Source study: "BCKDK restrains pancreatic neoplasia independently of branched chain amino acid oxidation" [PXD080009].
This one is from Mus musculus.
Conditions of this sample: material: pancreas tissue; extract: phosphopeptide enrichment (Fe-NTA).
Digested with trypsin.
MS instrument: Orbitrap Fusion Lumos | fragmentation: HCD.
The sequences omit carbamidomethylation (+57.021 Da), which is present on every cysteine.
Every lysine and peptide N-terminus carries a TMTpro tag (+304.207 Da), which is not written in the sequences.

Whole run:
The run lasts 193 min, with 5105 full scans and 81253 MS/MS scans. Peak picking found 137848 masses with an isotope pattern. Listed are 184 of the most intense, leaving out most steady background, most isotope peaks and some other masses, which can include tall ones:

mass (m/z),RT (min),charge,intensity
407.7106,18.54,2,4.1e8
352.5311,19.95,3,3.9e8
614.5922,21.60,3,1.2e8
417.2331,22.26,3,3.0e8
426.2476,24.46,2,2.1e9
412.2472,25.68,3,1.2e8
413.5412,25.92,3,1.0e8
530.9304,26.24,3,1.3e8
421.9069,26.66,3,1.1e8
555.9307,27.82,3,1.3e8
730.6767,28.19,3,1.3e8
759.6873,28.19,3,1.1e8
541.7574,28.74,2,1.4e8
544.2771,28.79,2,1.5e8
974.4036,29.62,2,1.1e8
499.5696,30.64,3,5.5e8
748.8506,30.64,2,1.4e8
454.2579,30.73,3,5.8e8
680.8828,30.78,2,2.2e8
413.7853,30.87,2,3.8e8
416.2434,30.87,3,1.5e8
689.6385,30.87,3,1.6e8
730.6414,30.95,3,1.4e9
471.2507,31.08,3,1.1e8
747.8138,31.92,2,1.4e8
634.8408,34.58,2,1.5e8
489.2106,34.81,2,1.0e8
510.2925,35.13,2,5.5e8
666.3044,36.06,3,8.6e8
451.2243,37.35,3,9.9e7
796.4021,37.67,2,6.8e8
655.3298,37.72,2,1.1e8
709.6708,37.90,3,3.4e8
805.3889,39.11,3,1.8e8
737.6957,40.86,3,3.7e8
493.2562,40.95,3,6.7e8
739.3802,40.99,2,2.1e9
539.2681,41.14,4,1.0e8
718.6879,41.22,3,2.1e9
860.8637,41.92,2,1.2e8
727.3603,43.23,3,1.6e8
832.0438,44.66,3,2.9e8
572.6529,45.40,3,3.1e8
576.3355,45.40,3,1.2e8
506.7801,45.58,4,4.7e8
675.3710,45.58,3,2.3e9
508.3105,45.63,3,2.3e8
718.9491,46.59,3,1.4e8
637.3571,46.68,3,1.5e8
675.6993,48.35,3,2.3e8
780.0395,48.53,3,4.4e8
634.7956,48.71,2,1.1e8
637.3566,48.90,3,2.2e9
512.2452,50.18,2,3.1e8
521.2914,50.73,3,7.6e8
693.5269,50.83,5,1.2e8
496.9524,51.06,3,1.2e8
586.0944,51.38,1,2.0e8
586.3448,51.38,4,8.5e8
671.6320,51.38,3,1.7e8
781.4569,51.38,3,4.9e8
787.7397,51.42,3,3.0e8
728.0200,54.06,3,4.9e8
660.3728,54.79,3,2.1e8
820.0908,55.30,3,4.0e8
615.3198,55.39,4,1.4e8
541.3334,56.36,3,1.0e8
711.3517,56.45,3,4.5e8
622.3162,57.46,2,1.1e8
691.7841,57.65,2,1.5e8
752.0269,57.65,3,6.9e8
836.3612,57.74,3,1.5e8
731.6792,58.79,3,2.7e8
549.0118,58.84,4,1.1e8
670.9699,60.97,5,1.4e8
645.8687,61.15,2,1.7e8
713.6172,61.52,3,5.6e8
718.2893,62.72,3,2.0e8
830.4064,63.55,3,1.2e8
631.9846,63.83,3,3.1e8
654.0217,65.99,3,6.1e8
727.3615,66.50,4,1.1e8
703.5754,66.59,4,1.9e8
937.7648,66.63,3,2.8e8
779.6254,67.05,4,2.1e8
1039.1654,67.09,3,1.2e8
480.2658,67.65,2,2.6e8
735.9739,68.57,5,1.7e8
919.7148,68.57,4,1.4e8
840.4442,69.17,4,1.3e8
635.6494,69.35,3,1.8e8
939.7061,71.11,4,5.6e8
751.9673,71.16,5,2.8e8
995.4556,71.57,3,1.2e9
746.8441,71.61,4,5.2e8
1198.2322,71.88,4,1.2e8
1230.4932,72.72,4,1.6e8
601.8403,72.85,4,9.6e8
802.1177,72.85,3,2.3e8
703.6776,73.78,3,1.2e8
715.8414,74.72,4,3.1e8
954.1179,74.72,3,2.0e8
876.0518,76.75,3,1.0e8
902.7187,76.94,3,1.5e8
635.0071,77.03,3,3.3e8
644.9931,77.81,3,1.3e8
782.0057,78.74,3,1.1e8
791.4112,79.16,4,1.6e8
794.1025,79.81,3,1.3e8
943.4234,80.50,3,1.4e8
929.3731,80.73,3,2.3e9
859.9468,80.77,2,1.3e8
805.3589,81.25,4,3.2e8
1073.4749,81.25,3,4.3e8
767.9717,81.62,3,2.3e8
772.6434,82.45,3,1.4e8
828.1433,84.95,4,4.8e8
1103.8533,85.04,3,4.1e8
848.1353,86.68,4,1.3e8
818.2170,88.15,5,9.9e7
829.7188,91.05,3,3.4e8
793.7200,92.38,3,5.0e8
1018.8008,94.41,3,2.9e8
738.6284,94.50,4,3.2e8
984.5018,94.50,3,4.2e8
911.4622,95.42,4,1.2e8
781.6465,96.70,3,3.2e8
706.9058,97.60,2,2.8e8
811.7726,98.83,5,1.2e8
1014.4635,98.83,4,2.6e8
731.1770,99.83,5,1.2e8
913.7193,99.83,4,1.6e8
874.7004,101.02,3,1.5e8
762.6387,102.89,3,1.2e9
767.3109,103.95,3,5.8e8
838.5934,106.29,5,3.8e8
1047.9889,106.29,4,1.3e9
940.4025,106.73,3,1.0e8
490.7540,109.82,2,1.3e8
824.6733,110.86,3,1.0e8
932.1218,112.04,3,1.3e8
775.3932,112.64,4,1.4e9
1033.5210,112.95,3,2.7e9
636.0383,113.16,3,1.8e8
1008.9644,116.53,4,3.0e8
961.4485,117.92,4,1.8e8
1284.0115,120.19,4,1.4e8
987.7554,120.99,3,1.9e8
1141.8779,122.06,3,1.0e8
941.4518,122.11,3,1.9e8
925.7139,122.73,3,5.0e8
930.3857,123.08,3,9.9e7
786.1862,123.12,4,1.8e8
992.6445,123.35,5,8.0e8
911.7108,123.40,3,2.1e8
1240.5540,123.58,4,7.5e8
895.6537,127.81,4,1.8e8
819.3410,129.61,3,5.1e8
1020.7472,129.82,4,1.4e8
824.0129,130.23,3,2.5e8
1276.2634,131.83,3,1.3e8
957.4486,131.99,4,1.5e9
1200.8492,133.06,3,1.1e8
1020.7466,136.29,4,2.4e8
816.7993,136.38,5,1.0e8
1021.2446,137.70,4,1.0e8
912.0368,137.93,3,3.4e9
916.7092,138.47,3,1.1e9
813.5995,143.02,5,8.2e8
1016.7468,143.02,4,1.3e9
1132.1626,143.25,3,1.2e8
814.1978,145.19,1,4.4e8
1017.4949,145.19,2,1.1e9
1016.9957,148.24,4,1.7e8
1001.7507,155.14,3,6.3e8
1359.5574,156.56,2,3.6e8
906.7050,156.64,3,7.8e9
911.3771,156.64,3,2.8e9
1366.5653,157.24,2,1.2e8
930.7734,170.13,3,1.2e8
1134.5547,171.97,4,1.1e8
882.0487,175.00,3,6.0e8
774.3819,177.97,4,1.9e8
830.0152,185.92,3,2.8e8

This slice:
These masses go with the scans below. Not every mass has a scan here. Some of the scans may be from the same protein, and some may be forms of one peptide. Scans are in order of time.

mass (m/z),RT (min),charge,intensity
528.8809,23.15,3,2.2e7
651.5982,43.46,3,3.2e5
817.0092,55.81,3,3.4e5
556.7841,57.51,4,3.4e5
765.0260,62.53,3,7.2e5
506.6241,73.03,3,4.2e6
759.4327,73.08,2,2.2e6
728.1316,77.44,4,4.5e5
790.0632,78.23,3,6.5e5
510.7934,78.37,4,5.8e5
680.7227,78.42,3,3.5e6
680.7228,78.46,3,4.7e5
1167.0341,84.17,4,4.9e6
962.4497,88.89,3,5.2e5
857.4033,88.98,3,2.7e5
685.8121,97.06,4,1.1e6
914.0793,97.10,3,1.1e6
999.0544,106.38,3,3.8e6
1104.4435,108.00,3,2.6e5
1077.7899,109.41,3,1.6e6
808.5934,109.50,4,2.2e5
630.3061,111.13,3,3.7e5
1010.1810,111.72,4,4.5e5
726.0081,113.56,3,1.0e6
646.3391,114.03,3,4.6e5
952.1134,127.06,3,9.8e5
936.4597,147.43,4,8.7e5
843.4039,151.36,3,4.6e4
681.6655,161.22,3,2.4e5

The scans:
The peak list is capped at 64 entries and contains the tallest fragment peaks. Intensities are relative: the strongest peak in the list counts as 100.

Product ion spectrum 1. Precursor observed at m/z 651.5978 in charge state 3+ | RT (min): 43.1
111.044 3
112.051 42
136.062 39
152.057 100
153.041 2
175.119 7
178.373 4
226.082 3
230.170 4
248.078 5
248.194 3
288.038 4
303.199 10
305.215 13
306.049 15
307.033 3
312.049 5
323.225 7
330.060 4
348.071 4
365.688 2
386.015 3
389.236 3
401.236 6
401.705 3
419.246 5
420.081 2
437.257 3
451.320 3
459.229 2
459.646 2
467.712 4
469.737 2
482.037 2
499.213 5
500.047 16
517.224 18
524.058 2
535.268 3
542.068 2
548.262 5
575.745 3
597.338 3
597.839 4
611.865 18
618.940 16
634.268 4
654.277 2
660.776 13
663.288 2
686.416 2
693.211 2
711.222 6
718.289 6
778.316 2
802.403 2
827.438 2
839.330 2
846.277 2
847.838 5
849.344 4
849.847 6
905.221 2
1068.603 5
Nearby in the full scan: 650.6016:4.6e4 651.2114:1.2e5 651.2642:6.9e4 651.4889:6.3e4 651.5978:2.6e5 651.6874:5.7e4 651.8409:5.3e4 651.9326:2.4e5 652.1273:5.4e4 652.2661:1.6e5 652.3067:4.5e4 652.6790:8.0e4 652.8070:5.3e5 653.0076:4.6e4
Fragment ions:
* 175.119 = y_1
* 305.215 = cleaved tag
* 467.712 = y_7 2+
* 535.268 = b_2
* 548.262 = y_4
* 618.940 = precursor-H3PO4 3+
* 654.277 = b_9-H3PO4 2+
* 660.776 = y_11-H3PO4 2+
* 663.288 = y_5
* 718.289 = y_12-H3PO4 2+
* 778.316 = y_6
Proposed peptides:
1. DDAS[Phospho]MDRDDNQMR: high, 90%
Source protein: R3H domain-containing protein 2 (R3hdm2, Q80TM6)

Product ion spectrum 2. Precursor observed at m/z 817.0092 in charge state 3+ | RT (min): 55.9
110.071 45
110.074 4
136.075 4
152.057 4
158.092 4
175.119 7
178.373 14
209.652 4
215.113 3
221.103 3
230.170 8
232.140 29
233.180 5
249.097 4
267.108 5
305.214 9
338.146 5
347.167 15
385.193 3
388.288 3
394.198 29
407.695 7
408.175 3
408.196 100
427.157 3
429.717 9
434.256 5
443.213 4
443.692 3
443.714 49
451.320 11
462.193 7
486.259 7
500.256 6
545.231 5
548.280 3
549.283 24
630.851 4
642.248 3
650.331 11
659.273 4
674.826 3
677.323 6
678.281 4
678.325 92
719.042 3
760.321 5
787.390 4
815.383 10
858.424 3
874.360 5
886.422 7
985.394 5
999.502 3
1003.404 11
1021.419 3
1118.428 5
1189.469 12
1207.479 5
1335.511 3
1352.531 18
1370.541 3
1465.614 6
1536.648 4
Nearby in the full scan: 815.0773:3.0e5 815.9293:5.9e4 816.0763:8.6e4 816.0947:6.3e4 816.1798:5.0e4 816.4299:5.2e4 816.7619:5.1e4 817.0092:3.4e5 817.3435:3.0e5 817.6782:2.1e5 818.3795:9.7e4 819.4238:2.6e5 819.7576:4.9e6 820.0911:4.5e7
Fragment ions:
* 110.071 = imm. H
* 136.075 = imm. Y
* 158.092 = y_1-NH3
* 175.119 = y_1
* 215.113 = y_2-NH3
* 232.140 = y_2
* 249.097 = EH-H2O internal
* 267.108 = EH internal
* 305.214 = cleaved tag
* 338.146 = EHA internal
* 347.167 = y_3
* 408.196 = b_4 2+
* 434.256 = b_1
* 443.714 = b_5 2+
* 462.193 = y_4
* 500.256 = b_6 2+
* 545.231 = y_5-H3PO4
* 549.283 = b_2
* 650.331 = a_3
* 659.273 = y_6-H3PO4
* 674.826 = b_9 2+
* 678.325 = b_3
* 760.321 = y_7-H3PO4
* 787.390 = a_4
* 815.383 = b_4
* 858.424 = a_5
* 874.360 = y_8-H3PO4
* 886.422 = b_5
* 999.502 = b_6
* 1003.404 = y_9-H3PO4
* 1118.428 = y_10-H3PO4
* 1189.469 = y_11-H3PO4
* 1352.531 = y_12-H3PO4
* 1465.614 = y_13-H3PO4
* 1536.648 = y_14-H3PO4
Proposed peptides:
1. EDEHAIYADENTNT[Phospho]DDGR: very high, 98%
Source protein: Nuclear pore complex protein Nup153 (Nup153, E9Q3G8)

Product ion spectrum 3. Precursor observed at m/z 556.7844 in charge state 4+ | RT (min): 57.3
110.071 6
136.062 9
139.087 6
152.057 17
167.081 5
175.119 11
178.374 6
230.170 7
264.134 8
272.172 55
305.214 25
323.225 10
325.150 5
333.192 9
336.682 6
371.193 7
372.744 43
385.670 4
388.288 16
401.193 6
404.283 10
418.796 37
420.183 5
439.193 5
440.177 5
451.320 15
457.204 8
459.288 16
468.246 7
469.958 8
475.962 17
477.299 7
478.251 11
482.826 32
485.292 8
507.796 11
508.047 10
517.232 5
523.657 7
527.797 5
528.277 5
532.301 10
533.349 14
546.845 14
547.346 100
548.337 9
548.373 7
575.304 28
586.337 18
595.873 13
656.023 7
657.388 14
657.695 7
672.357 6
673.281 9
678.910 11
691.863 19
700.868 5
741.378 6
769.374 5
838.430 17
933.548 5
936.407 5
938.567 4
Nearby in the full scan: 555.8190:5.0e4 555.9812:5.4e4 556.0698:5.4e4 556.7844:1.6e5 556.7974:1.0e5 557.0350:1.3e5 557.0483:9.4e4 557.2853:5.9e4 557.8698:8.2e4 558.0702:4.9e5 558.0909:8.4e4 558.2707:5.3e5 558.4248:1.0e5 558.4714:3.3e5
Fragment ions:
* 110.071 = imm. H
* 175.119 = y_1
* 272.172 = y_2
* 305.214 = cleaved tag
* 336.682 = y_6-H3PO4 2+
* 385.670 = y_6 2+
* 404.283 = b_1
* 418.796 = b_2 2+
* 420.183 = y_7-H3PO4 2+
* 478.251 = y_4-H3PO4
* 482.826 = b_3 2+
* 517.232 = y_9-H3PO4 2+
* 547.346 = b_4 2+
* 575.304 = y_5-H3PO4
* 595.873 = b_5 2+
* 672.357 = y_6-H3PO4
* 673.281 = y_5
* 678.910 = b_7-H3PO4 2+
* 936.407 = y_8-H3PO4
Proposed peptides:
1. VKQEPPS[Phospho]PPHS[Phospho]PR: very high, 99%
Source protein: Heat shock factor protein 1 (Hsf1, P38532)

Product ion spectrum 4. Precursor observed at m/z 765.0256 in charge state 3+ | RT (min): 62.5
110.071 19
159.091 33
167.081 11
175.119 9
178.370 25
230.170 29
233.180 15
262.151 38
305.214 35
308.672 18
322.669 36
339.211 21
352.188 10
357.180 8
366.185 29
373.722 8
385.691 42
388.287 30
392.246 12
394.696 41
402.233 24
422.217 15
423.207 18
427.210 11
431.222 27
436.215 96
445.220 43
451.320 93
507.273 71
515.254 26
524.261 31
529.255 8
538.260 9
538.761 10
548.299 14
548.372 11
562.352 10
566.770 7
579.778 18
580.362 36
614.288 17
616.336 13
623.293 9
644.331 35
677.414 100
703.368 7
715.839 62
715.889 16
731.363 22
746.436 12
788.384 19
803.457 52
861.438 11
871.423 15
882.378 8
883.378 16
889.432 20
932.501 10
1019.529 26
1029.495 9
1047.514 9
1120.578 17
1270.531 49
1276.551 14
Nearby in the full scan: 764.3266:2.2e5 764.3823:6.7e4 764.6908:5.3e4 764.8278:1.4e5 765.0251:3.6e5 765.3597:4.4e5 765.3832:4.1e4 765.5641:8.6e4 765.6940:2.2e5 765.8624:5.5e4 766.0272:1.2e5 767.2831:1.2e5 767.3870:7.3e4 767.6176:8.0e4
Fragment ions:
* 110.071 = imm. H
* 159.091 = imm. W
* 305.214 = cleaved tag
* 322.669 = b_3 2+
* 339.211 = y_3 2+
* 357.180 = b_4-H2O 2+
* 366.185 = b_4 2+
* 373.722 = y_4-H3PO4 2+
* 385.691 = b_5-H2O 2+
* 392.246 = b_1
* 394.696 = b_5 2+
* 402.233 = y_5-H3PO4 2+
* 436.215 = b_6-H2O 2+
* 445.220 = b_6 2+
* 451.320 = y_1
* 507.273 = b_2
* 529.255 = b_7-H2O 2+
* 538.260 = b_7 2+
* 538.761 = b_7 2+ M+1
* 562.352 = y_2-H2O
* 579.778 = b_8-H2O 2+
* 580.362 = y_2
* 616.336 = a_3
* 623.293 = b_9-H2O 2+
* 644.331 = b_3
* 677.414 = y_3
* 703.368 = a_4
* 731.363 = b_4
* 746.436 = y_4-H3PO4
* 788.384 = b_5
* 803.457 = y_5-H3PO4
* 861.438 = a_6
* 871.423 = b_6-H2O
* 889.432 = b_6
* 932.501 = y_6-H3PO4
* 1019.529 = y_7-H3PO4
* 1120.578 = y_8-H3PO4
Proposed peptides:
1. SDHSGTWTSEGS[Phospho]PEK: very high, 99%
Source protein: Biorientation of chromosomes in cell division protein 1-like 1 (Bod1l, E9Q6J5)

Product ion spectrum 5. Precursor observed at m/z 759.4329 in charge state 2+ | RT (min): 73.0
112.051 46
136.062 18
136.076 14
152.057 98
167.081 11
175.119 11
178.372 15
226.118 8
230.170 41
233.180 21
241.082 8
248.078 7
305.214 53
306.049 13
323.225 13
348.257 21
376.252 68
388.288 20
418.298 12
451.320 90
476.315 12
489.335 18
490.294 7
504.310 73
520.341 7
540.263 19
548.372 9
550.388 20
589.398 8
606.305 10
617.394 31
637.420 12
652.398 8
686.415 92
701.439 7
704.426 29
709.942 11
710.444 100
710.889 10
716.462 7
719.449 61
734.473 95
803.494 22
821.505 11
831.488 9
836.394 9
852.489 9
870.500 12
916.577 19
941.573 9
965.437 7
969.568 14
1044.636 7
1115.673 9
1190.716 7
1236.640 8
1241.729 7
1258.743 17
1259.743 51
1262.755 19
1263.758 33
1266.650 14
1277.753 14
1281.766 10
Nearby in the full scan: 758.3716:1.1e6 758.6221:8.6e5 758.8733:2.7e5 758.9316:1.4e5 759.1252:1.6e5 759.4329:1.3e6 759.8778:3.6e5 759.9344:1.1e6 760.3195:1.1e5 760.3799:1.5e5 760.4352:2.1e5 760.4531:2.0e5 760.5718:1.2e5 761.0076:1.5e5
Fragment ions:
* 305.214 = cleaved tag
* 348.257 = a_1
* 376.252 = b_1
* 451.320 = y_1
* 476.315 = a_2
* 504.310 = b_2
* 550.388 = y_2
* 589.398 = a_3
* 617.394 = b_3
* 637.420 = y_3
* 686.415 = b_4-H3PO4
* 710.444 = precursor-H3PO4 2+
* 716.462 = y_4-H2O
* 734.473 = y_4
* 803.494 = y_5-H3PO4
* 870.500 = b_6-H3PO4
* 916.577 = y_6-H3PO4
* 969.568 = b_7-H3PO4
* 1044.636 = y_7-H3PO4
Proposed peptides:
1. AQLS[Phospho]PSVK: very high, 99%
Source protein: Biorientation of chromosomes in cell division protein 1-like 1 (Bod1l, E9Q6J5)

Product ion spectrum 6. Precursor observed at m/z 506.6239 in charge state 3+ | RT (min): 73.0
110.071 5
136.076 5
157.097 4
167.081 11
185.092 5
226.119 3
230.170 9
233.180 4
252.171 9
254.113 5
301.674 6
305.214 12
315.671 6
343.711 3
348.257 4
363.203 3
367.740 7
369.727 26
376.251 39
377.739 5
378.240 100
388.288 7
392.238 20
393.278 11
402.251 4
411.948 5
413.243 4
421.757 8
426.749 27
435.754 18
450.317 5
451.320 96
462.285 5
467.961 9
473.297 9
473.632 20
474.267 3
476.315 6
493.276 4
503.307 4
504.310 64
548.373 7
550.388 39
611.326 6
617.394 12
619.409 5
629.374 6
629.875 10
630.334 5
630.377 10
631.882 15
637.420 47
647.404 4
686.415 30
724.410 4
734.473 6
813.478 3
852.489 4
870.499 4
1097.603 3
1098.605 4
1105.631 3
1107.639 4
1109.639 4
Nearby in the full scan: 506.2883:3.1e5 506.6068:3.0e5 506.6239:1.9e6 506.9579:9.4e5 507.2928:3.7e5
Same neutral mass as scan 5, in a different charge state and at about the same time. Recurring here: that scan's b_1, b_2, b_3, y_1, y_2, y_3 and y_4.
Fragment ions:
* 157.097 = PS-CO internal
* 167.081 = PS-H2O internal
* 185.092 = PS internal
* 305.214 = cleaved tag
* 348.257 = a_1
* 367.740 = y_4 2+
* 376.251 = b_1
* 402.251 = y_5-H3PO4 2+
* 451.320 = y_1
* 476.315 = a_2
* 504.310 = b_2
* 550.388 = y_2
* 617.394 = b_3
* 619.409 = y_3-H2O
* 637.420 = y_3
* 686.415 = b_4-H3PO4
* 734.473 = y_4
* 870.499 = b_6-H3PO4
Proposed peptides:
1. AQLS[Phospho]PSVK: very high, 99%
Source protein: Biorientation of chromosomes in cell division protein 1-like 1 (Bod1l, E9Q6J5)

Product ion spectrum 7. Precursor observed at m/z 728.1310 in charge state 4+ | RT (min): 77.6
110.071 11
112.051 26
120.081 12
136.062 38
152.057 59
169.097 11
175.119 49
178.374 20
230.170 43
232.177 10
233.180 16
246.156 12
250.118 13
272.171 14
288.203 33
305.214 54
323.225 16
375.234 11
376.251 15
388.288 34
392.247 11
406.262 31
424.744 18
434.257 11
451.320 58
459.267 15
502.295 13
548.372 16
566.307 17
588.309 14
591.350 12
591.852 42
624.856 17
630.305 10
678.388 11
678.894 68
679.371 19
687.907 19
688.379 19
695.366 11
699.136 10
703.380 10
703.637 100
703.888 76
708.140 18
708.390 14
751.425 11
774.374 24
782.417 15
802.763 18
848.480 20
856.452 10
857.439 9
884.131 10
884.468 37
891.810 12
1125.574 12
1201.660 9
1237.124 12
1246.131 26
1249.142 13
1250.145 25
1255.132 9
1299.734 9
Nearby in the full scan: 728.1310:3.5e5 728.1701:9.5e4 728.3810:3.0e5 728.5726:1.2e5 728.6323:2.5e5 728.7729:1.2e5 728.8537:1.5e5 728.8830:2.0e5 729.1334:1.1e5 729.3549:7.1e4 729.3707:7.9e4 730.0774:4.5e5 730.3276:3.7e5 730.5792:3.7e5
Fragment ions:
* 175.119 = y_1
* 288.203 = y_2
* 305.214 = cleaved tag
* 406.262 = b_1
* 459.267 = y_4
* 588.309 = y_5
* 624.856 = b_6-H3PO4 2+
* 703.637 = precursor-H3PO4 4+
* 703.888 = precursor-H3PO4 4+ M+1
* 774.374 = y_7
* 782.417 = y_11 2+
Proposed peptides:
1. TPS[Phospho]KEDVEKEGEENGLR: high, 85%
2. anything else: very low, 15%
Source protein: R3H domain-containing protein 2 (R3hdm2, Q80TM6)

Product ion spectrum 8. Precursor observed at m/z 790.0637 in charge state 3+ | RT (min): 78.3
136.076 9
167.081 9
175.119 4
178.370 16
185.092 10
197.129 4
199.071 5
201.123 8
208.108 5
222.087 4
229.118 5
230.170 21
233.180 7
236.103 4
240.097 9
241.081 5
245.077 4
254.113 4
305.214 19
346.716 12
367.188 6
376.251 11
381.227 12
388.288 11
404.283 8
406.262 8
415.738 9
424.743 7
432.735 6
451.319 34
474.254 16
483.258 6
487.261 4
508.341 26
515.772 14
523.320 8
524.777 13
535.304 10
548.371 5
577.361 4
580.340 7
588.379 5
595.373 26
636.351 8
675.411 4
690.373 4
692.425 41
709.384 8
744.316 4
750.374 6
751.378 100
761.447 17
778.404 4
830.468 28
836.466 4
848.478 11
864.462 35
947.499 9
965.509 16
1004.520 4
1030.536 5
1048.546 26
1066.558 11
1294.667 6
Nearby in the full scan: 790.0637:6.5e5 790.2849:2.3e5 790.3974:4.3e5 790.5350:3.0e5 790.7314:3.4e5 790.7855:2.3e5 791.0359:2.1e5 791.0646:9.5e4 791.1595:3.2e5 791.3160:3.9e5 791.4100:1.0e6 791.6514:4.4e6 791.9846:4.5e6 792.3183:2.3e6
Fragment ions:
* 167.081 = PS-H2O internal
* 185.092 = PS internal
* 201.123 = TV internal
* 229.118 = DI internal
* 305.214 = cleaved tag
* 346.716 = y_4 2+
* 381.227 = y_5-H3PO4 2+
* 406.262 = b_1
* 424.743 = y_6-H3PO4 2+
* 451.319 = y_1
* 508.341 = y_2
* 535.304 = b_2
* 577.361 = y_3-H2O
* 595.373 = y_3
* 636.351 = b_3
* 692.425 = y_4
* 751.378 = b_4
* 761.447 = y_5-H3PO4
* 836.466 = a_5
* 848.478 = y_6-H3PO4
* 864.462 = b_5
* 947.499 = b_6-H2O
* 965.509 = b_6
* 1048.546 = b_7-H2O
* 1066.558 = b_7
* 1294.667 = b_9
Proposed peptides:
1. TETDITTVEQSS[Phospho]PSGK: very high, 98%
Source protein: Biorientation of chromosomes in cell division protein 1-like 1 (Bod1l, E9Q6J5)

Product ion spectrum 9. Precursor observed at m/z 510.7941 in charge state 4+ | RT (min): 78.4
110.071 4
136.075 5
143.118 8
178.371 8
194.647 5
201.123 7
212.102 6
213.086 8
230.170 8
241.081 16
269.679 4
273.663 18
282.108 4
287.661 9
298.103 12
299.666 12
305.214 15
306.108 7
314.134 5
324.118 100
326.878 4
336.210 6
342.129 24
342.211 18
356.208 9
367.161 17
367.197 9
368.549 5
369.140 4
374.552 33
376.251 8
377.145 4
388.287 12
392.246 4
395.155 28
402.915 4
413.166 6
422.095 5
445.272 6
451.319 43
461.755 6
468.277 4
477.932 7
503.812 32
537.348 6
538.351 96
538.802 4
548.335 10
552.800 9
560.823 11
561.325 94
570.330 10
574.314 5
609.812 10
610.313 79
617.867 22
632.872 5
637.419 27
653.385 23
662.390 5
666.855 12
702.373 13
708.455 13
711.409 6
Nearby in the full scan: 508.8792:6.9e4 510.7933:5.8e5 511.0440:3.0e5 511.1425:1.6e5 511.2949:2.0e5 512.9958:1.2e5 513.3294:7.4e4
Fragment ions:
* 269.679 = y_2 2+
* 305.214 = cleaved tag
* 376.251 = b_1
* 445.272 = b_2-H3PO4
* 451.319 = y_1
* 503.812 = b_4-H3PO4 2+
* 538.351 = y_2
* 548.335 = KD internal
* 552.800 = b_4 2+
* 561.325 = b_5-H3PO4 2+
* 574.314 = b_3-H3PO4
* 610.313 = b_5 2+
* 617.867 = b_6-H3PO4 2+
* 637.419 = y_3
* 653.385 = b_7-H3PO4 2+
* 666.855 = b_6 2+
* 702.373 = b_7 2+
* 708.455 = y_4
Proposed peptides:
1. AS[Phospho]EKDIAVSK: very high, 99%
Source protein: Nuclear pore complex protein Nup153 (Nup153, E9Q3G8)

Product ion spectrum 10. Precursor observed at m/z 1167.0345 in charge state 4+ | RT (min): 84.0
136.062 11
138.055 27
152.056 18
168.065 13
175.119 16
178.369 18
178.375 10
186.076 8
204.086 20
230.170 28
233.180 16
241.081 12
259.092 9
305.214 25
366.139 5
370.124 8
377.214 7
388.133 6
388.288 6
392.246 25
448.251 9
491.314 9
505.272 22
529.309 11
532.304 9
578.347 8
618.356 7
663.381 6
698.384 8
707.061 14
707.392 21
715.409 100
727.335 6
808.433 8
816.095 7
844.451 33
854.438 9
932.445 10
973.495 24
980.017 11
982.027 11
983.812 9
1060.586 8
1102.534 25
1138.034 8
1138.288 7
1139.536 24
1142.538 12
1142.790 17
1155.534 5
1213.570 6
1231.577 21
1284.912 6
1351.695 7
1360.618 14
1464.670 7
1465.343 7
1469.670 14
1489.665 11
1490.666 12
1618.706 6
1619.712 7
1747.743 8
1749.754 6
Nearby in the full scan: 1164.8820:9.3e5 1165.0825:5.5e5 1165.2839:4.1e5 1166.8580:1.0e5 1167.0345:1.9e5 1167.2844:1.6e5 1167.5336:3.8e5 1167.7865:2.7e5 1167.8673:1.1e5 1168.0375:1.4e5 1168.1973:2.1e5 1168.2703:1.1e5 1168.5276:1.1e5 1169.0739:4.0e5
Fragment ions:
* 175.119 = y_1
* 241.081 = EE-H2O internal
* 259.092 = EE internal
* 305.214 = cleaved tag
* 370.124 = EEE-H2O internal
* 377.214 = y_3
* 388.133 = EEE internal
* 392.246 = b_1
* 448.251 = y_4
* 491.314 = b_2
* 505.272 = y_5
* 578.347 = b_3
* 618.356 = y_6
* 698.384 = y_7-NH3
* 707.061 = b_11 3+
* 707.392 = b_4
* 715.409 = y_7
* 808.433 = b_5
* 844.451 = y_8
* 973.495 = y_9
* 1102.534 = y_10
* 1139.536 = b_8
* 1213.570 = y_11-H2O
* 1231.577 = y_11
* 1360.618 = y_12
* 1489.665 = y_13
* 1490.666 = y_13 M+1
* 1618.706 = y_14
* 1619.712 = y_14 M+1
* 1747.743 = y_15
Proposed peptides:
1. SVSETSEDKKDEES[Phospho]DEEEEEEEEEEPLGATTR isolated at M+1: high, 85%
2. SVSETS[Phospho]EDKKDEESDEEEEEEEEEEPLGATTR isolated at M+1: very low, 10%
Too few site-determining ions to place the modification firmly.
Source protein: Biorientation of chromosomes in cell division protein 1-like 1 (Bod1l, E9Q6J5)

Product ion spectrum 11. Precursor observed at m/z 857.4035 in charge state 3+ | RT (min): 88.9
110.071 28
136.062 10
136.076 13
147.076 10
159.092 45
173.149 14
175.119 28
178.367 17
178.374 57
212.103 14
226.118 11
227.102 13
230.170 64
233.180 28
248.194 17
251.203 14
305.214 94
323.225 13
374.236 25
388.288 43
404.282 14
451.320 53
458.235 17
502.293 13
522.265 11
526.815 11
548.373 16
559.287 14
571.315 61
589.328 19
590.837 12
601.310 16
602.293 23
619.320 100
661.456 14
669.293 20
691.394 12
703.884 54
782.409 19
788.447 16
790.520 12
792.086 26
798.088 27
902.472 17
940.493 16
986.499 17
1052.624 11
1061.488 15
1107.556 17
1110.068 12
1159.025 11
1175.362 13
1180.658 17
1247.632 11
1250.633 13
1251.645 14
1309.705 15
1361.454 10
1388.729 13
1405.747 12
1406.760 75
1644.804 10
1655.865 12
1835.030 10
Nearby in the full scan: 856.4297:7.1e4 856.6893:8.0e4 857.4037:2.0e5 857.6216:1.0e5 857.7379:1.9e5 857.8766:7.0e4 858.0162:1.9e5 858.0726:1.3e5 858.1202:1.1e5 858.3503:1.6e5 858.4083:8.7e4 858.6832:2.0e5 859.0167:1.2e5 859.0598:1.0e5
Fragment ions:
* 136.076 = imm. Y
* 159.092 = imm. W
* 175.119 = y_1
* 305.214 = cleaved tag
* 502.293 = b_2-H3PO4
* 522.265 = y_4
* 590.837 = y_7 2+
* 601.310 = y_5-H2O
* 602.293 = y_5-NH3
* 619.320 = y_5
* 669.293 = b_3-H3PO4
* 691.394 = EEK internal
* 703.884 = y_9 2+
* 788.447 = PEEK internal
* 902.472 = y_12 2+
* 1180.658 = y_7
* 1309.705 = y_8
* 1406.760 = y_9
Proposed peptides:
1. S[Phospho]QS[Phospho]PNWPEEKPPSYR: very high, 99%
Source protein: Immunoglobulin-like domain-containing receptor 1 (Ildr1, Q8CBR1)

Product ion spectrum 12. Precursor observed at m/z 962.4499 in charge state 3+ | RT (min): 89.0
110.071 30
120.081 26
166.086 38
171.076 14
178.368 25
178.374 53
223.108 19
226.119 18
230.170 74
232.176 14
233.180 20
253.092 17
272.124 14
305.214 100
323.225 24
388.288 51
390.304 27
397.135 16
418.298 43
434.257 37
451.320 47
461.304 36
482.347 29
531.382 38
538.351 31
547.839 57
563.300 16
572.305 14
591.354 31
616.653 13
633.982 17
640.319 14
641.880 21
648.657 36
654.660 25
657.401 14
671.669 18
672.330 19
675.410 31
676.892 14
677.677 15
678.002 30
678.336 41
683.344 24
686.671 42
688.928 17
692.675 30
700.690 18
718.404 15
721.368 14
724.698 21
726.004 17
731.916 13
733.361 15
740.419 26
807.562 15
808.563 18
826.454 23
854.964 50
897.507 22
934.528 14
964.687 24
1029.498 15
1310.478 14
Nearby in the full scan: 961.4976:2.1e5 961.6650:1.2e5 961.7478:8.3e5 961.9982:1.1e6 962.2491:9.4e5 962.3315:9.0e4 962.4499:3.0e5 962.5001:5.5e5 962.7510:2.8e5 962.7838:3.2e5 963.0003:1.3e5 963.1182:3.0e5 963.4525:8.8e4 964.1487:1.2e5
Fragment ions:
* 110.071 = imm. H
* 120.081 = imm. F
* 166.086 = y_1
* 223.108 = y_2
* 305.214 = cleaved tag
* 434.257 = b_1
* 547.839 = b_4 2+
* 591.354 = b_5 2+
* 641.880 = b_6 2+
* 740.419 = b_8-H3PO4 2+
Proposed peptides:
1. EIKDSTS[Phospho]QHDDDNISTTSGF: low, 60%
2. EIKDSTSQHDDDNIS[Phospho]TTSGF: very low, 5%
3. EIKDST[Phospho]SQHDDDNISTTSGF: very low, 5%
4. anything else: very low, 30%
Too few site-determining ions to place the modification firmly.
Source protein: Nuclear pore complex protein Nup153 (Nup153, E9Q3G8), if the peptide is right

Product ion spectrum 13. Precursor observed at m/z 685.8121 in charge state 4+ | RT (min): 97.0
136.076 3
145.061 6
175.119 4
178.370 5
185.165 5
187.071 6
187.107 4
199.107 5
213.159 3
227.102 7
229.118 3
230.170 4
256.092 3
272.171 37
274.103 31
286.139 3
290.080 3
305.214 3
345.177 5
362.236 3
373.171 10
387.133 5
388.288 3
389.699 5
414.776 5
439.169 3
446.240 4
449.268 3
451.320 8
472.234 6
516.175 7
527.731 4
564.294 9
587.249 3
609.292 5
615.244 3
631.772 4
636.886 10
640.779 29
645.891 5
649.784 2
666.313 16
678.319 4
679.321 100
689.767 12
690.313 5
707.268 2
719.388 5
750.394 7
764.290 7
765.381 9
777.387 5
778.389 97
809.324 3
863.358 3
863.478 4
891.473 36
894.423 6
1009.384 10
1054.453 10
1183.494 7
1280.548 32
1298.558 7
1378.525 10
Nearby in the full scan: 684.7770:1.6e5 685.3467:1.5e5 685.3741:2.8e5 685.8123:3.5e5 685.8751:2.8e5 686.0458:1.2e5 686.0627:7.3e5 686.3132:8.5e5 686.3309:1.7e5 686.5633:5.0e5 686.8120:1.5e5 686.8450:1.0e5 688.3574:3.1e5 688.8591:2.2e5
Fragment ions:
* 145.061 = SG internal
* 175.119 = y_1
* 185.165 = VL-CO internal
* 187.071 = GE internal
* 187.107 = VS internal
* 199.107 = PE-CO internal
* 213.159 = VL internal
* 227.102 = PE internal
* 229.118 = EV internal
* 256.092 = SGE-H2O internal
* 272.171 = y_2
* 274.103 = SGE internal
* 286.139 = GEV internal
* 290.080 = EC internal
* 305.214 = cleaved tag
* 362.236 = b_1
* 373.171 = VSGE internal
* 387.133 = PEC internal
* 439.169 = y_3
* 449.268 = b_2
* 472.234 = y_4-H3PO4
* 516.175 = PECE internal
* 527.731 = y_9-H3PO4 2+
* 564.294 = b_3
* 609.292 = y_5-H3PO4
* 615.244 = PECEV internal
* 640.779 = y_11-H3PO4 2+
* 666.313 = y_6-H3PO4
* 679.321 = b_4
* 689.767 = y_11 2+
* 690.313 = y_12-H3PO4 2+
* 707.268 = y_5
* 750.394 = a_5
* 764.290 = y_6
* 765.381 = y_7-H3PO4
* 778.389 = b_5
* 863.358 = y_7
* 863.478 = a_6
* 891.473 = b_6
* 894.423 = y_8-H3PO4
* 1054.453 = y_9-H3PO4
* 1183.494 = y_10-H3PO4
* 1280.548 = y_11-H3PO4
* 1378.525 = y_11
Proposed peptides:
1. GSDDVLVSGEVPECEVGHMS[Phospho]PR: very high, 99%
Source protein: Biorientation of chromosomes in cell division protein 1-like 1 (Bod1l, E9Q6J5)

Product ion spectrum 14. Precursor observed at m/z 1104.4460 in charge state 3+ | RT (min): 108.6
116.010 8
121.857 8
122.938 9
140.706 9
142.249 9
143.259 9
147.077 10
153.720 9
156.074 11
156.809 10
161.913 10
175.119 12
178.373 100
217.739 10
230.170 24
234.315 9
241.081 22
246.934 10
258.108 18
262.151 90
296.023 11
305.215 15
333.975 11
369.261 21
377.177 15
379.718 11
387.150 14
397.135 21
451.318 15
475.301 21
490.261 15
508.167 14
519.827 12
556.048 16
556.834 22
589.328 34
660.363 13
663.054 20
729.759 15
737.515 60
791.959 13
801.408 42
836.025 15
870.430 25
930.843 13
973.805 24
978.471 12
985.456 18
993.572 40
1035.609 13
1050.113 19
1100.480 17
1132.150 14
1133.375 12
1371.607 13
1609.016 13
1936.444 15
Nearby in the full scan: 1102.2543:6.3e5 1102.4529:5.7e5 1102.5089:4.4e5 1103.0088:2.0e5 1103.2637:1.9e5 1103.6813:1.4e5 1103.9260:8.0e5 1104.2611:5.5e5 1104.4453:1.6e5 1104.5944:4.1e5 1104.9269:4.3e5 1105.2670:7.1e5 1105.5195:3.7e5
Fragment ions:
* 175.119 = y_1
* 262.151 = y_2
* 305.215 = cleaved tag
* 369.261 = b_1 2+
* 377.177 = y_3
* 475.301 = b_3 2+
* 490.261 = y_4
* 556.834 = b_4 2+
* 589.328 = y_5
* 737.515 = b_1
* 801.408 = y_7
* 870.430 = y_8-H3PO4
* 985.456 = y_9-H3PO4
* 1100.480 = y_10-H3PO4
Proposed peptides:
1. KPDYS[Phospho]S[Phospho]S[Phospho]EEELDDS[Phospho]PDVLDSR: moderate, 65%
2. KPDY[Phospho]SS[Phospho]S[Phospho]EEELDDS[Phospho]PDVLDSR: very low, 5%
3. KPDY[Phospho]S[Phospho]SS[Phospho]EEELDDS[Phospho]PDVLDSR: very low, 5%
4. KPDY[Phospho]S[Phospho]S[Phospho]SEEELDDS[Phospho]PDVLDSR: very low, 5%
5. anything else: very low, 20%
Too few site-determining ions to place the modification firmly.
Source protein: Biorientation of chromosomes in cell division protein 1-like 1 (Bod1l, E9Q6J5)

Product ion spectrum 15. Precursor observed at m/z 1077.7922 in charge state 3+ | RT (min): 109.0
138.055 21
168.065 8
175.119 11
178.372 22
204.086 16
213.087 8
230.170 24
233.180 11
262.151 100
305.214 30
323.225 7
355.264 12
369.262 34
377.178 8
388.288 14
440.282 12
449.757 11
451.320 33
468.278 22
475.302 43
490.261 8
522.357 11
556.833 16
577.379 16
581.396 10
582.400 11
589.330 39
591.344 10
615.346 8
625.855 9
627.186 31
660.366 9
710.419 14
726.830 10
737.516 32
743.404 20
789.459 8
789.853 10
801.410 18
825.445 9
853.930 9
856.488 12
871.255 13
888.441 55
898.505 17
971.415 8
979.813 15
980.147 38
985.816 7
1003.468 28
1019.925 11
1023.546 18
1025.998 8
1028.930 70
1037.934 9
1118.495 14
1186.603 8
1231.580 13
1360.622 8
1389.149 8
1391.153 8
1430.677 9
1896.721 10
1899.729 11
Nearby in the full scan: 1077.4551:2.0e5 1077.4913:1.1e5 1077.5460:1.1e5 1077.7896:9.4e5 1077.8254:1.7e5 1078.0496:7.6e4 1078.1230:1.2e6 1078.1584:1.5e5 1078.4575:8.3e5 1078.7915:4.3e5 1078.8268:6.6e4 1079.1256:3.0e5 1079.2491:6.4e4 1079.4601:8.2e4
Fragment ions:
* 175.119 = y_1
* 262.151 = y_2
* 305.214 = cleaved tag
* 369.262 = b_1 2+
* 377.178 = y_3
* 475.302 = b_3 2+
* 490.261 = y_4
* 556.833 = b_4 2+
* 589.330 = y_5
* 591.344 = b_5-H3PO4 2+
* 737.516 = b_1
* 801.410 = y_7
* 888.441 = y_8
* 1003.468 = y_9
* 1118.495 = y_10
* 1231.580 = y_11
* 1360.622 = y_12
Proposed peptides:
1. KPDYS[Phospho]S[Phospho]S[Phospho]EEELDDSPDVLDSR: high, 95%
Source protein: Biorientation of chromosomes in cell division protein 1-like 1 (Bod1l, E9Q6J5)

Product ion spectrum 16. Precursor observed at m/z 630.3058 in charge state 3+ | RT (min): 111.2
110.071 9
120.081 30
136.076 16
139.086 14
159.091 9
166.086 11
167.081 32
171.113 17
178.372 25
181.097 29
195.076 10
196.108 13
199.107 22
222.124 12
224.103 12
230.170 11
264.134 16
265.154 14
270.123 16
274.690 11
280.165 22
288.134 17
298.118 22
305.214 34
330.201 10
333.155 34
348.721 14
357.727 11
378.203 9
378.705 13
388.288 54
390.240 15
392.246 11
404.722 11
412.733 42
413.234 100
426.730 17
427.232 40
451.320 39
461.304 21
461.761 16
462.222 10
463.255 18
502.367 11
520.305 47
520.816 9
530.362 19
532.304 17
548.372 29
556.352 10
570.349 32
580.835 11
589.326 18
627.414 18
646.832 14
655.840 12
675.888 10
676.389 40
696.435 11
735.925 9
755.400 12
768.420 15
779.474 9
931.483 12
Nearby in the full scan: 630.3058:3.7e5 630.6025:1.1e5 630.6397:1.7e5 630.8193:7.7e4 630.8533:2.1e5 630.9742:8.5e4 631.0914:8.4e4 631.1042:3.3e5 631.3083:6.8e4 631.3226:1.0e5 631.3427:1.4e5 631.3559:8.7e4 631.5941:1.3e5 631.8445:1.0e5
Fragment ions: no assignments
Proposed peptides: no reliable match

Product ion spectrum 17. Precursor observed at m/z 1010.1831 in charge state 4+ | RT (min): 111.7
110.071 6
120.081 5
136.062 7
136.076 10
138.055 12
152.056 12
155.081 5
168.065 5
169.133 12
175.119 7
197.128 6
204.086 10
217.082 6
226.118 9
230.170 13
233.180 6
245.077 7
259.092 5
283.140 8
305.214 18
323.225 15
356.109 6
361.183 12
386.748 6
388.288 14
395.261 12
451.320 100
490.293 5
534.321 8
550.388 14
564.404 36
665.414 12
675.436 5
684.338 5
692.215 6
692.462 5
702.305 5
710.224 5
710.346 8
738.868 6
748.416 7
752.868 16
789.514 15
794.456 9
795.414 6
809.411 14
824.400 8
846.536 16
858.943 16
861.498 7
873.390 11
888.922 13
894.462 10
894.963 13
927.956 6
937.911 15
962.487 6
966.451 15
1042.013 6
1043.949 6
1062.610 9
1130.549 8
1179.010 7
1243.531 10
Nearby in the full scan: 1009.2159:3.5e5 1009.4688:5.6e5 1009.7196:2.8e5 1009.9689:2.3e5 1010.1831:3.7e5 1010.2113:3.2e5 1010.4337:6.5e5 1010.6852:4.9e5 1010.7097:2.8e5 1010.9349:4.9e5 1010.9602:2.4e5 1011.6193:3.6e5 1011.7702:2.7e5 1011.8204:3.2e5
Fragment ions:
* 155.081 = GP internal
* 169.133 = PV-CO internal
* 197.128 = PV internal
* 217.082 = SE internal
* 226.118 = PQ internal
* 245.077 = ED internal
* 259.092 = EE internal
* 283.140 = GPQ internal
* 305.214 = cleaved tag
* 386.748 = y_4-NH3 2+
* 395.261 = y_4 2+
* 451.320 = y_1
* 490.293 = b_2
* 564.404 = y_2
* 675.436 = y_3-NH3
* 692.462 = y_3
* 710.346 = b_10-H3PO4 2+
* 789.514 = y_4
* 809.411 = y_12 2+
* 824.400 = b_12-H3PO4 2+
* 846.536 = y_5
* 873.390 = b_12 2+
* 888.922 = b_13-H3PO4 2+
* 937.911 = b_13 2+
* 966.451 = b_6
* 1043.949 = b_15 2+
* 1062.610 = y_7
Proposed peptides:
1. GQMTEDIRS[Phospho]DVEEPDS[Phospho]S[Phospho]DDEPVSEGPQLK: moderate, 75%
2. anything else: very low, 25%
Source protein: Ceramide synthase 4 (Cers4, Q9D6J1), if the peptide is right

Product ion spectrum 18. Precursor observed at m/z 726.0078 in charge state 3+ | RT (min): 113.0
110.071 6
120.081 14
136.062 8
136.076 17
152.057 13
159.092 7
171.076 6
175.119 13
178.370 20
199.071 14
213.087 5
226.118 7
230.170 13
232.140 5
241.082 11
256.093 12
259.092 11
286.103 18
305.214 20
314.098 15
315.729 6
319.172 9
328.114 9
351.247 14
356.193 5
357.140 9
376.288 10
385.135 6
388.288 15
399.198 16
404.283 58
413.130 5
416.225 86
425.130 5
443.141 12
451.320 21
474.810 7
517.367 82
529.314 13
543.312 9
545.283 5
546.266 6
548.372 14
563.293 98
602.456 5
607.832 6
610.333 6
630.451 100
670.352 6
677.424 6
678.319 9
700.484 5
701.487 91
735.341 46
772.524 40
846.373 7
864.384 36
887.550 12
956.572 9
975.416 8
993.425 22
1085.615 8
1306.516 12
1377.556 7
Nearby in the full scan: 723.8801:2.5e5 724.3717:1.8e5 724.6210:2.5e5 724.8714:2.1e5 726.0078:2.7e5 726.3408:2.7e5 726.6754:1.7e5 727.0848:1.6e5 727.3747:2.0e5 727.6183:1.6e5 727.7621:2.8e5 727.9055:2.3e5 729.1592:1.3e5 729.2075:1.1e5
Fragment ions:
* 120.081 = imm. F
* 175.119 = y_1
* 232.140 = y_2
* 241.082 = EE-H2O internal
* 259.092 = EE internal
* 305.214 = cleaved tag
* 319.172 = y_3
* 376.288 = a_1
* 399.198 = y_4-NH3
* 404.283 = b_1
* 416.225 = y_4
* 517.367 = b_2
* 545.283 = y_5-H2O
* 546.266 = y_5-NH3
* 563.293 = y_5
* 602.456 = a_3
* 630.451 = b_3
* 678.319 = y_6
* 701.487 = b_4
* 735.341 = y_7
* 772.524 = b_5
* 846.373 = y_8-H2O
* 864.384 = y_8
* 887.550 = b_6
* 956.572 = b_7-H3PO4
* 975.416 = y_9-H2O
* 993.425 = y_9
* 1085.615 = b_8-H3PO4
* 1306.516 = y_12-H3PO4
* 1377.556 = y_13-H3PO4
Proposed peptides:
1. VLLAADS[Phospho]EEEGDFPSGR: very high, 99%
Source protein: Mediator of DNA damage checkpoint protein 1 (Mdc1, Q5PSV9)

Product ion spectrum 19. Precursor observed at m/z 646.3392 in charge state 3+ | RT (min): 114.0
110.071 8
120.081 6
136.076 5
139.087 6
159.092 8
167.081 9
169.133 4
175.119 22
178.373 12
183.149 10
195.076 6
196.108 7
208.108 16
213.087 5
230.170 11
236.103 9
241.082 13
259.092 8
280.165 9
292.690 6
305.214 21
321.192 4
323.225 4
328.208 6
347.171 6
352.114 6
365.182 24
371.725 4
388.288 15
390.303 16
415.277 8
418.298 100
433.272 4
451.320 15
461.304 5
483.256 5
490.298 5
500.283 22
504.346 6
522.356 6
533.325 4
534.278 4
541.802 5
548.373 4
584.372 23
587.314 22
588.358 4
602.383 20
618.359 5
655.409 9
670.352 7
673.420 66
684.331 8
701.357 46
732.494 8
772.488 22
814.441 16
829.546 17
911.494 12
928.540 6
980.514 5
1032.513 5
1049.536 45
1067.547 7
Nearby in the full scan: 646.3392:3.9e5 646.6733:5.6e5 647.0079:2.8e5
Fragment ions:
* 175.119 = y_1
* 305.214 = cleaved tag
* 390.303 = a_1
* 418.298 = b_1
* 483.256 = y_4-NH3
* 500.283 = y_4
* 534.278 = y_10-H3PO4 2+
* 584.372 = b_3-H2O
* 587.314 = y_5
* 602.383 = b_3
* 655.409 = b_4-H2O
* 673.420 = b_4
* 684.331 = y_6-NH3
* 701.357 = y_6
* 772.488 = b_5
* 814.441 = y_7
* 911.494 = y_8
* 928.540 = b_7-H3PO4
* 980.514 = y_9-H3PO4
* 1067.547 = y_10-H3PO4
Proposed peptides:
1. IPSAVSS[Phospho]PLNSPLDR: high, 90%
2. IPSAVS[Phospho]SPLNSPLDR: very low, 5%
Too few site-determining ions to place the modification firmly.
Source protein: Nuclear pore complex protein Nup153 (Nup153, E9Q3G8)

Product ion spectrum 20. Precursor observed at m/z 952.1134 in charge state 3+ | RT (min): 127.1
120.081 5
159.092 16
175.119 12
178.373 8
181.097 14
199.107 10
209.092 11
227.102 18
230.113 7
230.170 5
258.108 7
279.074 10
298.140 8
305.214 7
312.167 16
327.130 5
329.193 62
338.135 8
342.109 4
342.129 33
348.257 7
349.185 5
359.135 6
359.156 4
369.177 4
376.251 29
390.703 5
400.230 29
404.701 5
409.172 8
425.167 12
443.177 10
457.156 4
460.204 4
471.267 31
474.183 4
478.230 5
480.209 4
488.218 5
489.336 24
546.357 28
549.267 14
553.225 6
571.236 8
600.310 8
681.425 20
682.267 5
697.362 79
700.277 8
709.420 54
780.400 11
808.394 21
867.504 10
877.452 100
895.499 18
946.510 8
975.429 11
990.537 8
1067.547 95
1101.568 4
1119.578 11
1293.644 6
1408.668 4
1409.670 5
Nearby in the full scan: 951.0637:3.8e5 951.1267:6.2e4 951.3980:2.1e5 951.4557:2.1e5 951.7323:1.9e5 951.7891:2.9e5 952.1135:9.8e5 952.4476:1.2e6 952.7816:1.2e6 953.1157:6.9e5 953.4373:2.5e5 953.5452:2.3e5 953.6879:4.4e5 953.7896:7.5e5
Fragment ions:
* 159.092 = imm. W
* 175.119 = y_1
* 199.107 = PE-CO internal
* 209.092 = PE-H2O internal
* 227.102 = PE internal
* 230.113 = TQ internal
* 258.108 = QE internal
* 279.074 = PT[Phospho] internal
* 298.140 = PEA internal
* 305.214 = cleaved tag
* 312.167 = y_3-NH3
* 329.193 = y_3
* 342.129 = DPE internal
* 348.257 = a_1
* 349.185 = y_7 2+
* 359.135 = WGD internal
* 359.156 = TQE internal
* 369.177 = PEAA internal
* 376.251 = b_1
* 390.703 = y_8-H3PO4 2+
* 400.230 = y_4
* 443.177 = PEDT internal
* 457.156 = DPED internal
* 471.267 = y_5
* 474.183 = EDTQ internal
* 488.218 = y_9 2+
* 489.336 = b_2
* 546.357 = b_3
* 571.236 = PEDTQ internal
* 600.310 = y_6
* 681.425 = a_4
* 697.362 = y_7
* 700.277 = PEDTQE internal
* 709.420 = b_4
* 780.400 = y_8-H3PO4
* 867.504 = a_5
* 877.452 = y_9-H3PO4
* 895.499 = b_5
* 975.429 = y_9
* 990.537 = y_10-H3PO4
* 1067.547 = b_7
* 1119.578 = y_11-H3PO4
* 1293.644 = b_9
* 1408.668 = b_10
* 1409.670 = b_10 M+1
Proposed peptides:
1. ALGYWGDPEDTQELPT[Phospho]PEAAPGR: very high, 99%
Source protein: E3 ubiquitin-protein ligase RNF149 (Rnf149, Q3U2C5)

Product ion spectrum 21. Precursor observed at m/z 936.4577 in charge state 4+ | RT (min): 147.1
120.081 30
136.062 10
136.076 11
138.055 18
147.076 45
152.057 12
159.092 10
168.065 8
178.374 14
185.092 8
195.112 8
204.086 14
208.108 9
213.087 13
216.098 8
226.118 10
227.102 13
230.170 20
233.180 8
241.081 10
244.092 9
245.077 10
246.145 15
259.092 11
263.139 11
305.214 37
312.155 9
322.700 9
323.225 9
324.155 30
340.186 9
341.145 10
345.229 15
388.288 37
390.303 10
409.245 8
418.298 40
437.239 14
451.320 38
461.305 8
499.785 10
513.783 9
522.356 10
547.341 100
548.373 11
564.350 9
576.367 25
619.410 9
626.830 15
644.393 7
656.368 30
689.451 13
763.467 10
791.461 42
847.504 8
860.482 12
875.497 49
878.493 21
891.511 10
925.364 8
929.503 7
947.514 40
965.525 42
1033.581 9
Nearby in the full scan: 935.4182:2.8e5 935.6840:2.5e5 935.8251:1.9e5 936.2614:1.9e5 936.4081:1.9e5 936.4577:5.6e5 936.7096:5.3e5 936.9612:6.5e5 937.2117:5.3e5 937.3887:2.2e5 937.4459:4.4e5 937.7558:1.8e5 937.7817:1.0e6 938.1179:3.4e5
Fragment ions:
* 120.081 = imm. F
* 147.076 = y_1
* 216.098 = GSA internal
* 246.145 = y_2
* 305.214 = cleaved tag
* 312.155 = PDV internal
* 324.155 = PPE internal
* 340.186 = PEL internal
* 341.145 = PQD internal
* 390.303 = a_1
* 418.298 = b_1
* 437.239 = PPEL internal
* 547.341 = b_2
* 644.393 = b_3
* 763.467 = a_4
* 791.461 = b_4
* 860.482 = b_5-H2O
* 875.497 = PDVMK internal
* 878.493 = b_5
* 947.514 = b_6-H2O
* 965.525 = b_6
Proposed peptides:
1. IEPFSSPPELPDVMKPQDS[Phospho]GGSANEQAVQ: very low, 35%
2. IEPFSSPPELPDVMKPQDSGGS[Phospho]ANEQAVQ: very low, 30%
3. IEPFSS[Phospho]PPELPDVMKPQDSGGSANEQAVQ: very low, 25%
Too few site-determining ions to place the modification firmly.
Source protein: Elongin-B (Elob, P62869)

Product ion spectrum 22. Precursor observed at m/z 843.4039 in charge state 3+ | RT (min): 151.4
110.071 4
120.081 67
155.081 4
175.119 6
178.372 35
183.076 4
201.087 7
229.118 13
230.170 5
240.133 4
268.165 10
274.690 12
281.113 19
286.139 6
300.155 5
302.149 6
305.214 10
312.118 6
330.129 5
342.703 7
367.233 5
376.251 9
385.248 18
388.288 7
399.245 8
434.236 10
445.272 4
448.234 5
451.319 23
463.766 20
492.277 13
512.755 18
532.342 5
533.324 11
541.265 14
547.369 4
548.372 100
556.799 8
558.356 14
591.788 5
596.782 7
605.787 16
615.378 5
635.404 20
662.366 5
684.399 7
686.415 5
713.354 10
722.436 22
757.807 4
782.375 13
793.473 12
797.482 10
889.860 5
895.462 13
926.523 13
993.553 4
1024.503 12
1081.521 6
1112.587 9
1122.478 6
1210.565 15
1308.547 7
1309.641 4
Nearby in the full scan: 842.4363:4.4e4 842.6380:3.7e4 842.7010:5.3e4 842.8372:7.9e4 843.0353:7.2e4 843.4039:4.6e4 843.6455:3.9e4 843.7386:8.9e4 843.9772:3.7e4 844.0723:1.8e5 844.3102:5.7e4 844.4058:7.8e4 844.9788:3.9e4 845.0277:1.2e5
Fragment ions:
* 120.081 = imm. F
* 274.690 = y_2 2+
* 305.214 = cleaved tag
* 451.319 = y_1
* 548.372 = y_2
* 895.462 = b_5
* 1081.521 = b_7
* 1210.565 = b_8
Proposed peptides:
1. CTSIEADEGFMM[Oxidation]GACPK: very low, 25%
2. CTSIEADEGFM[Oxidation]MGACPK: very low, 15%
3. anything else: low, 60%
Too few site-determining ions to place the modification firmly.
Source protein: Biorientation of chromosomes in cell division protein 1-like 1 (Bod1l, E9Q6J5), if the peptide is right

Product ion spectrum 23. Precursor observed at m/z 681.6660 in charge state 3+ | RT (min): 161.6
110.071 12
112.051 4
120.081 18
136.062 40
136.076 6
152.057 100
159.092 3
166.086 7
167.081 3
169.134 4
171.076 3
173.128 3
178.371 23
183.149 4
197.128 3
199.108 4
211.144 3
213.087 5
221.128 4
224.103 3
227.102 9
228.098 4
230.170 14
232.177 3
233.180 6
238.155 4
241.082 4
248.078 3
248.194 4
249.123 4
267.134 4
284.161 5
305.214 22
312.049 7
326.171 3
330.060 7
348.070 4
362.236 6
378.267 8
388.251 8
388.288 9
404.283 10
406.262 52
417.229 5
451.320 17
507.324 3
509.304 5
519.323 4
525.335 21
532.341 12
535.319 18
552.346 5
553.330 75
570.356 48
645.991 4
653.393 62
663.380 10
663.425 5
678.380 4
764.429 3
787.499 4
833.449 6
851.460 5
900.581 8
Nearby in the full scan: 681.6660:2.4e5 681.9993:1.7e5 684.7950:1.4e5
Fragment ions:
* 120.081 = imm. F
* 166.086 = y_1
* 249.123 = y_2-H2O
* 267.134 = y_2
* 305.214 = cleaved tag
* 404.283 = b_1
* 532.341 = b_2
* 663.380 = b_3
* 764.429 = b_4
* 833.449 = b_5-H2O
* 851.460 = b_5
Proposed peptides:
1. VQMTSLGSTGS[Phospho]PVFTF: moderate, 65%
2. VQMTSLGS[Phospho]TGSPVFTF: very low, 10%
3. anything else: very low, 25%
Too few site-determining ions to place the modification firmly.
Source protein: Nuclear pore complex protein Nup153 (Nup153, E9Q3G8), if the peptide is right

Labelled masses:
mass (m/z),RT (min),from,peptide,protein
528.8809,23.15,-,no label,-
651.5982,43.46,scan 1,DDAS[Phospho]MDRDDNQMR,R3hdm2
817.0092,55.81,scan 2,EDEHAIYADENTNT[Phospho]DDGR,Nup153
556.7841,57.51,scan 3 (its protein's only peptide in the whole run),VKQEPPS[Phospho]PPHS[Phospho]PR,Hsf1 (rests on one peptide)
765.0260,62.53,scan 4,SDHSGTWTSEGS[Phospho]PEK,Bod1l
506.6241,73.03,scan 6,AQLS[Phospho]PSVK,Bod1l
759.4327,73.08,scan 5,AQLS[Phospho]PSVK,Bod1l
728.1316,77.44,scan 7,TPS[Phospho]KEDVEKEGEENGLR,R3hdm2
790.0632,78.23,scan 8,TETDITTVEQSS[Phospho]PSGK,Bod1l
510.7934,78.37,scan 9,AS[Phospho]EKDIAVSK,Nup153
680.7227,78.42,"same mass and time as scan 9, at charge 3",AS[Phospho]EKDIAVSK,Nup153
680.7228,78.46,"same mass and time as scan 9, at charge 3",AS[Phospho]EKDIAVSK,Nup153
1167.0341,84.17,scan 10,SVSETSEDKKDEES[Phospho]DEEEEEEEEEEPLGATTR isolated at M+1 (site uncertain),Bod1l
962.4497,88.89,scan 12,EIKDSTS[Phospho]QHDDDNISTTSGF (uncertain),"Nup153, if the peptide is right"
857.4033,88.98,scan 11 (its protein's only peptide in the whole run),S[Phospho]QS[Phospho]PNWPEEKPPSYR,Ildr1 (rests on one peptide)
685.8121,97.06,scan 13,GSDDVLVSGEVPECEVGHMS[Phospho]PR,Bod1l
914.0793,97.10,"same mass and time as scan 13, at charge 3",GSDDVLVSGEVPECEVGHMS[Phospho]PR,Bod1l
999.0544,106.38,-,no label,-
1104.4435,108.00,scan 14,KPDYS[Phospho]S[Phospho]S[Phospho]EEELDDS[Phospho]PDVLDSR (site uncertain),Bod1l
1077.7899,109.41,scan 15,KPDYS[Phospho]S[Phospho]S[Phospho]EEELDDSPDVLDSR,Bod1l
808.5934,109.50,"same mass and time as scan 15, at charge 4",KPDYS[Phospho]S[Phospho]S[Phospho]EEELDDSPDVLDSR,Bod1l
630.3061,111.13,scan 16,no label,-
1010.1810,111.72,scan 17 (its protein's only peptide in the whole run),GQMTEDIRS[Phospho]DVEEPDS[Phospho]S[Phospho]DDEPVSEGPQLK (uncertain),"Cers4, if the peptide is right (rests on one peptide)"
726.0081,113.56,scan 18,VLLAADS[Phospho]EEEGDFPSGR,Mdc1
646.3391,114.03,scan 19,IPSAVSS[Phospho]PLNSPLDR (site uncertain),Nup153
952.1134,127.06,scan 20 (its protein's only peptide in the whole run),ALGYWGDPEDTQELPT[Phospho]PEAAPGR,Rnf149 (rests on one peptide)
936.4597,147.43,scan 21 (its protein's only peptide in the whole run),IEPFSSPPELPDVMKPQDS[Phospho]GGSANEQAVQ (site uncertain),Elob (rests on one peptide)
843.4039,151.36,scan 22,CTSIEADEGFMM[Oxidation]GACPK (only a guess),"Bod1l, if the peptide is right"
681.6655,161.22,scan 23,VQMTSLGSTGS[Phospho]PVFTF (uncertain),"Nup153, if the peptide is right"

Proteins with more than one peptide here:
- Scans 1 and 7: 2 peptides of R3H domain-containing protein 2 (R3hdm2, Q80TM6). These scans cover residues 35-51 and 260-272 of its 1044 residues.
- Scans 2, 9 and 19: 3 peptides of Nuclear pore complex protein Nup153 (Nup153, E9Q3G8). These scans cover residues 84-101, 192-201 and 329-343 of its 1462 residues. Scans 12 and 23 may belong here too.
- Scans 4, 5, 6, 8, 10, 13, 14 and 15: 6 peptides of Biorientation of chromosomes in cell division protein 1-like 1 (Bod1l, E9Q6J5). These scans cover residues 1982-2003, 2543-2557, 2710-2730, 2830-2845, 2907-2938 and 2997-3004 of its 3032 residues. Scan 22 may belong here too.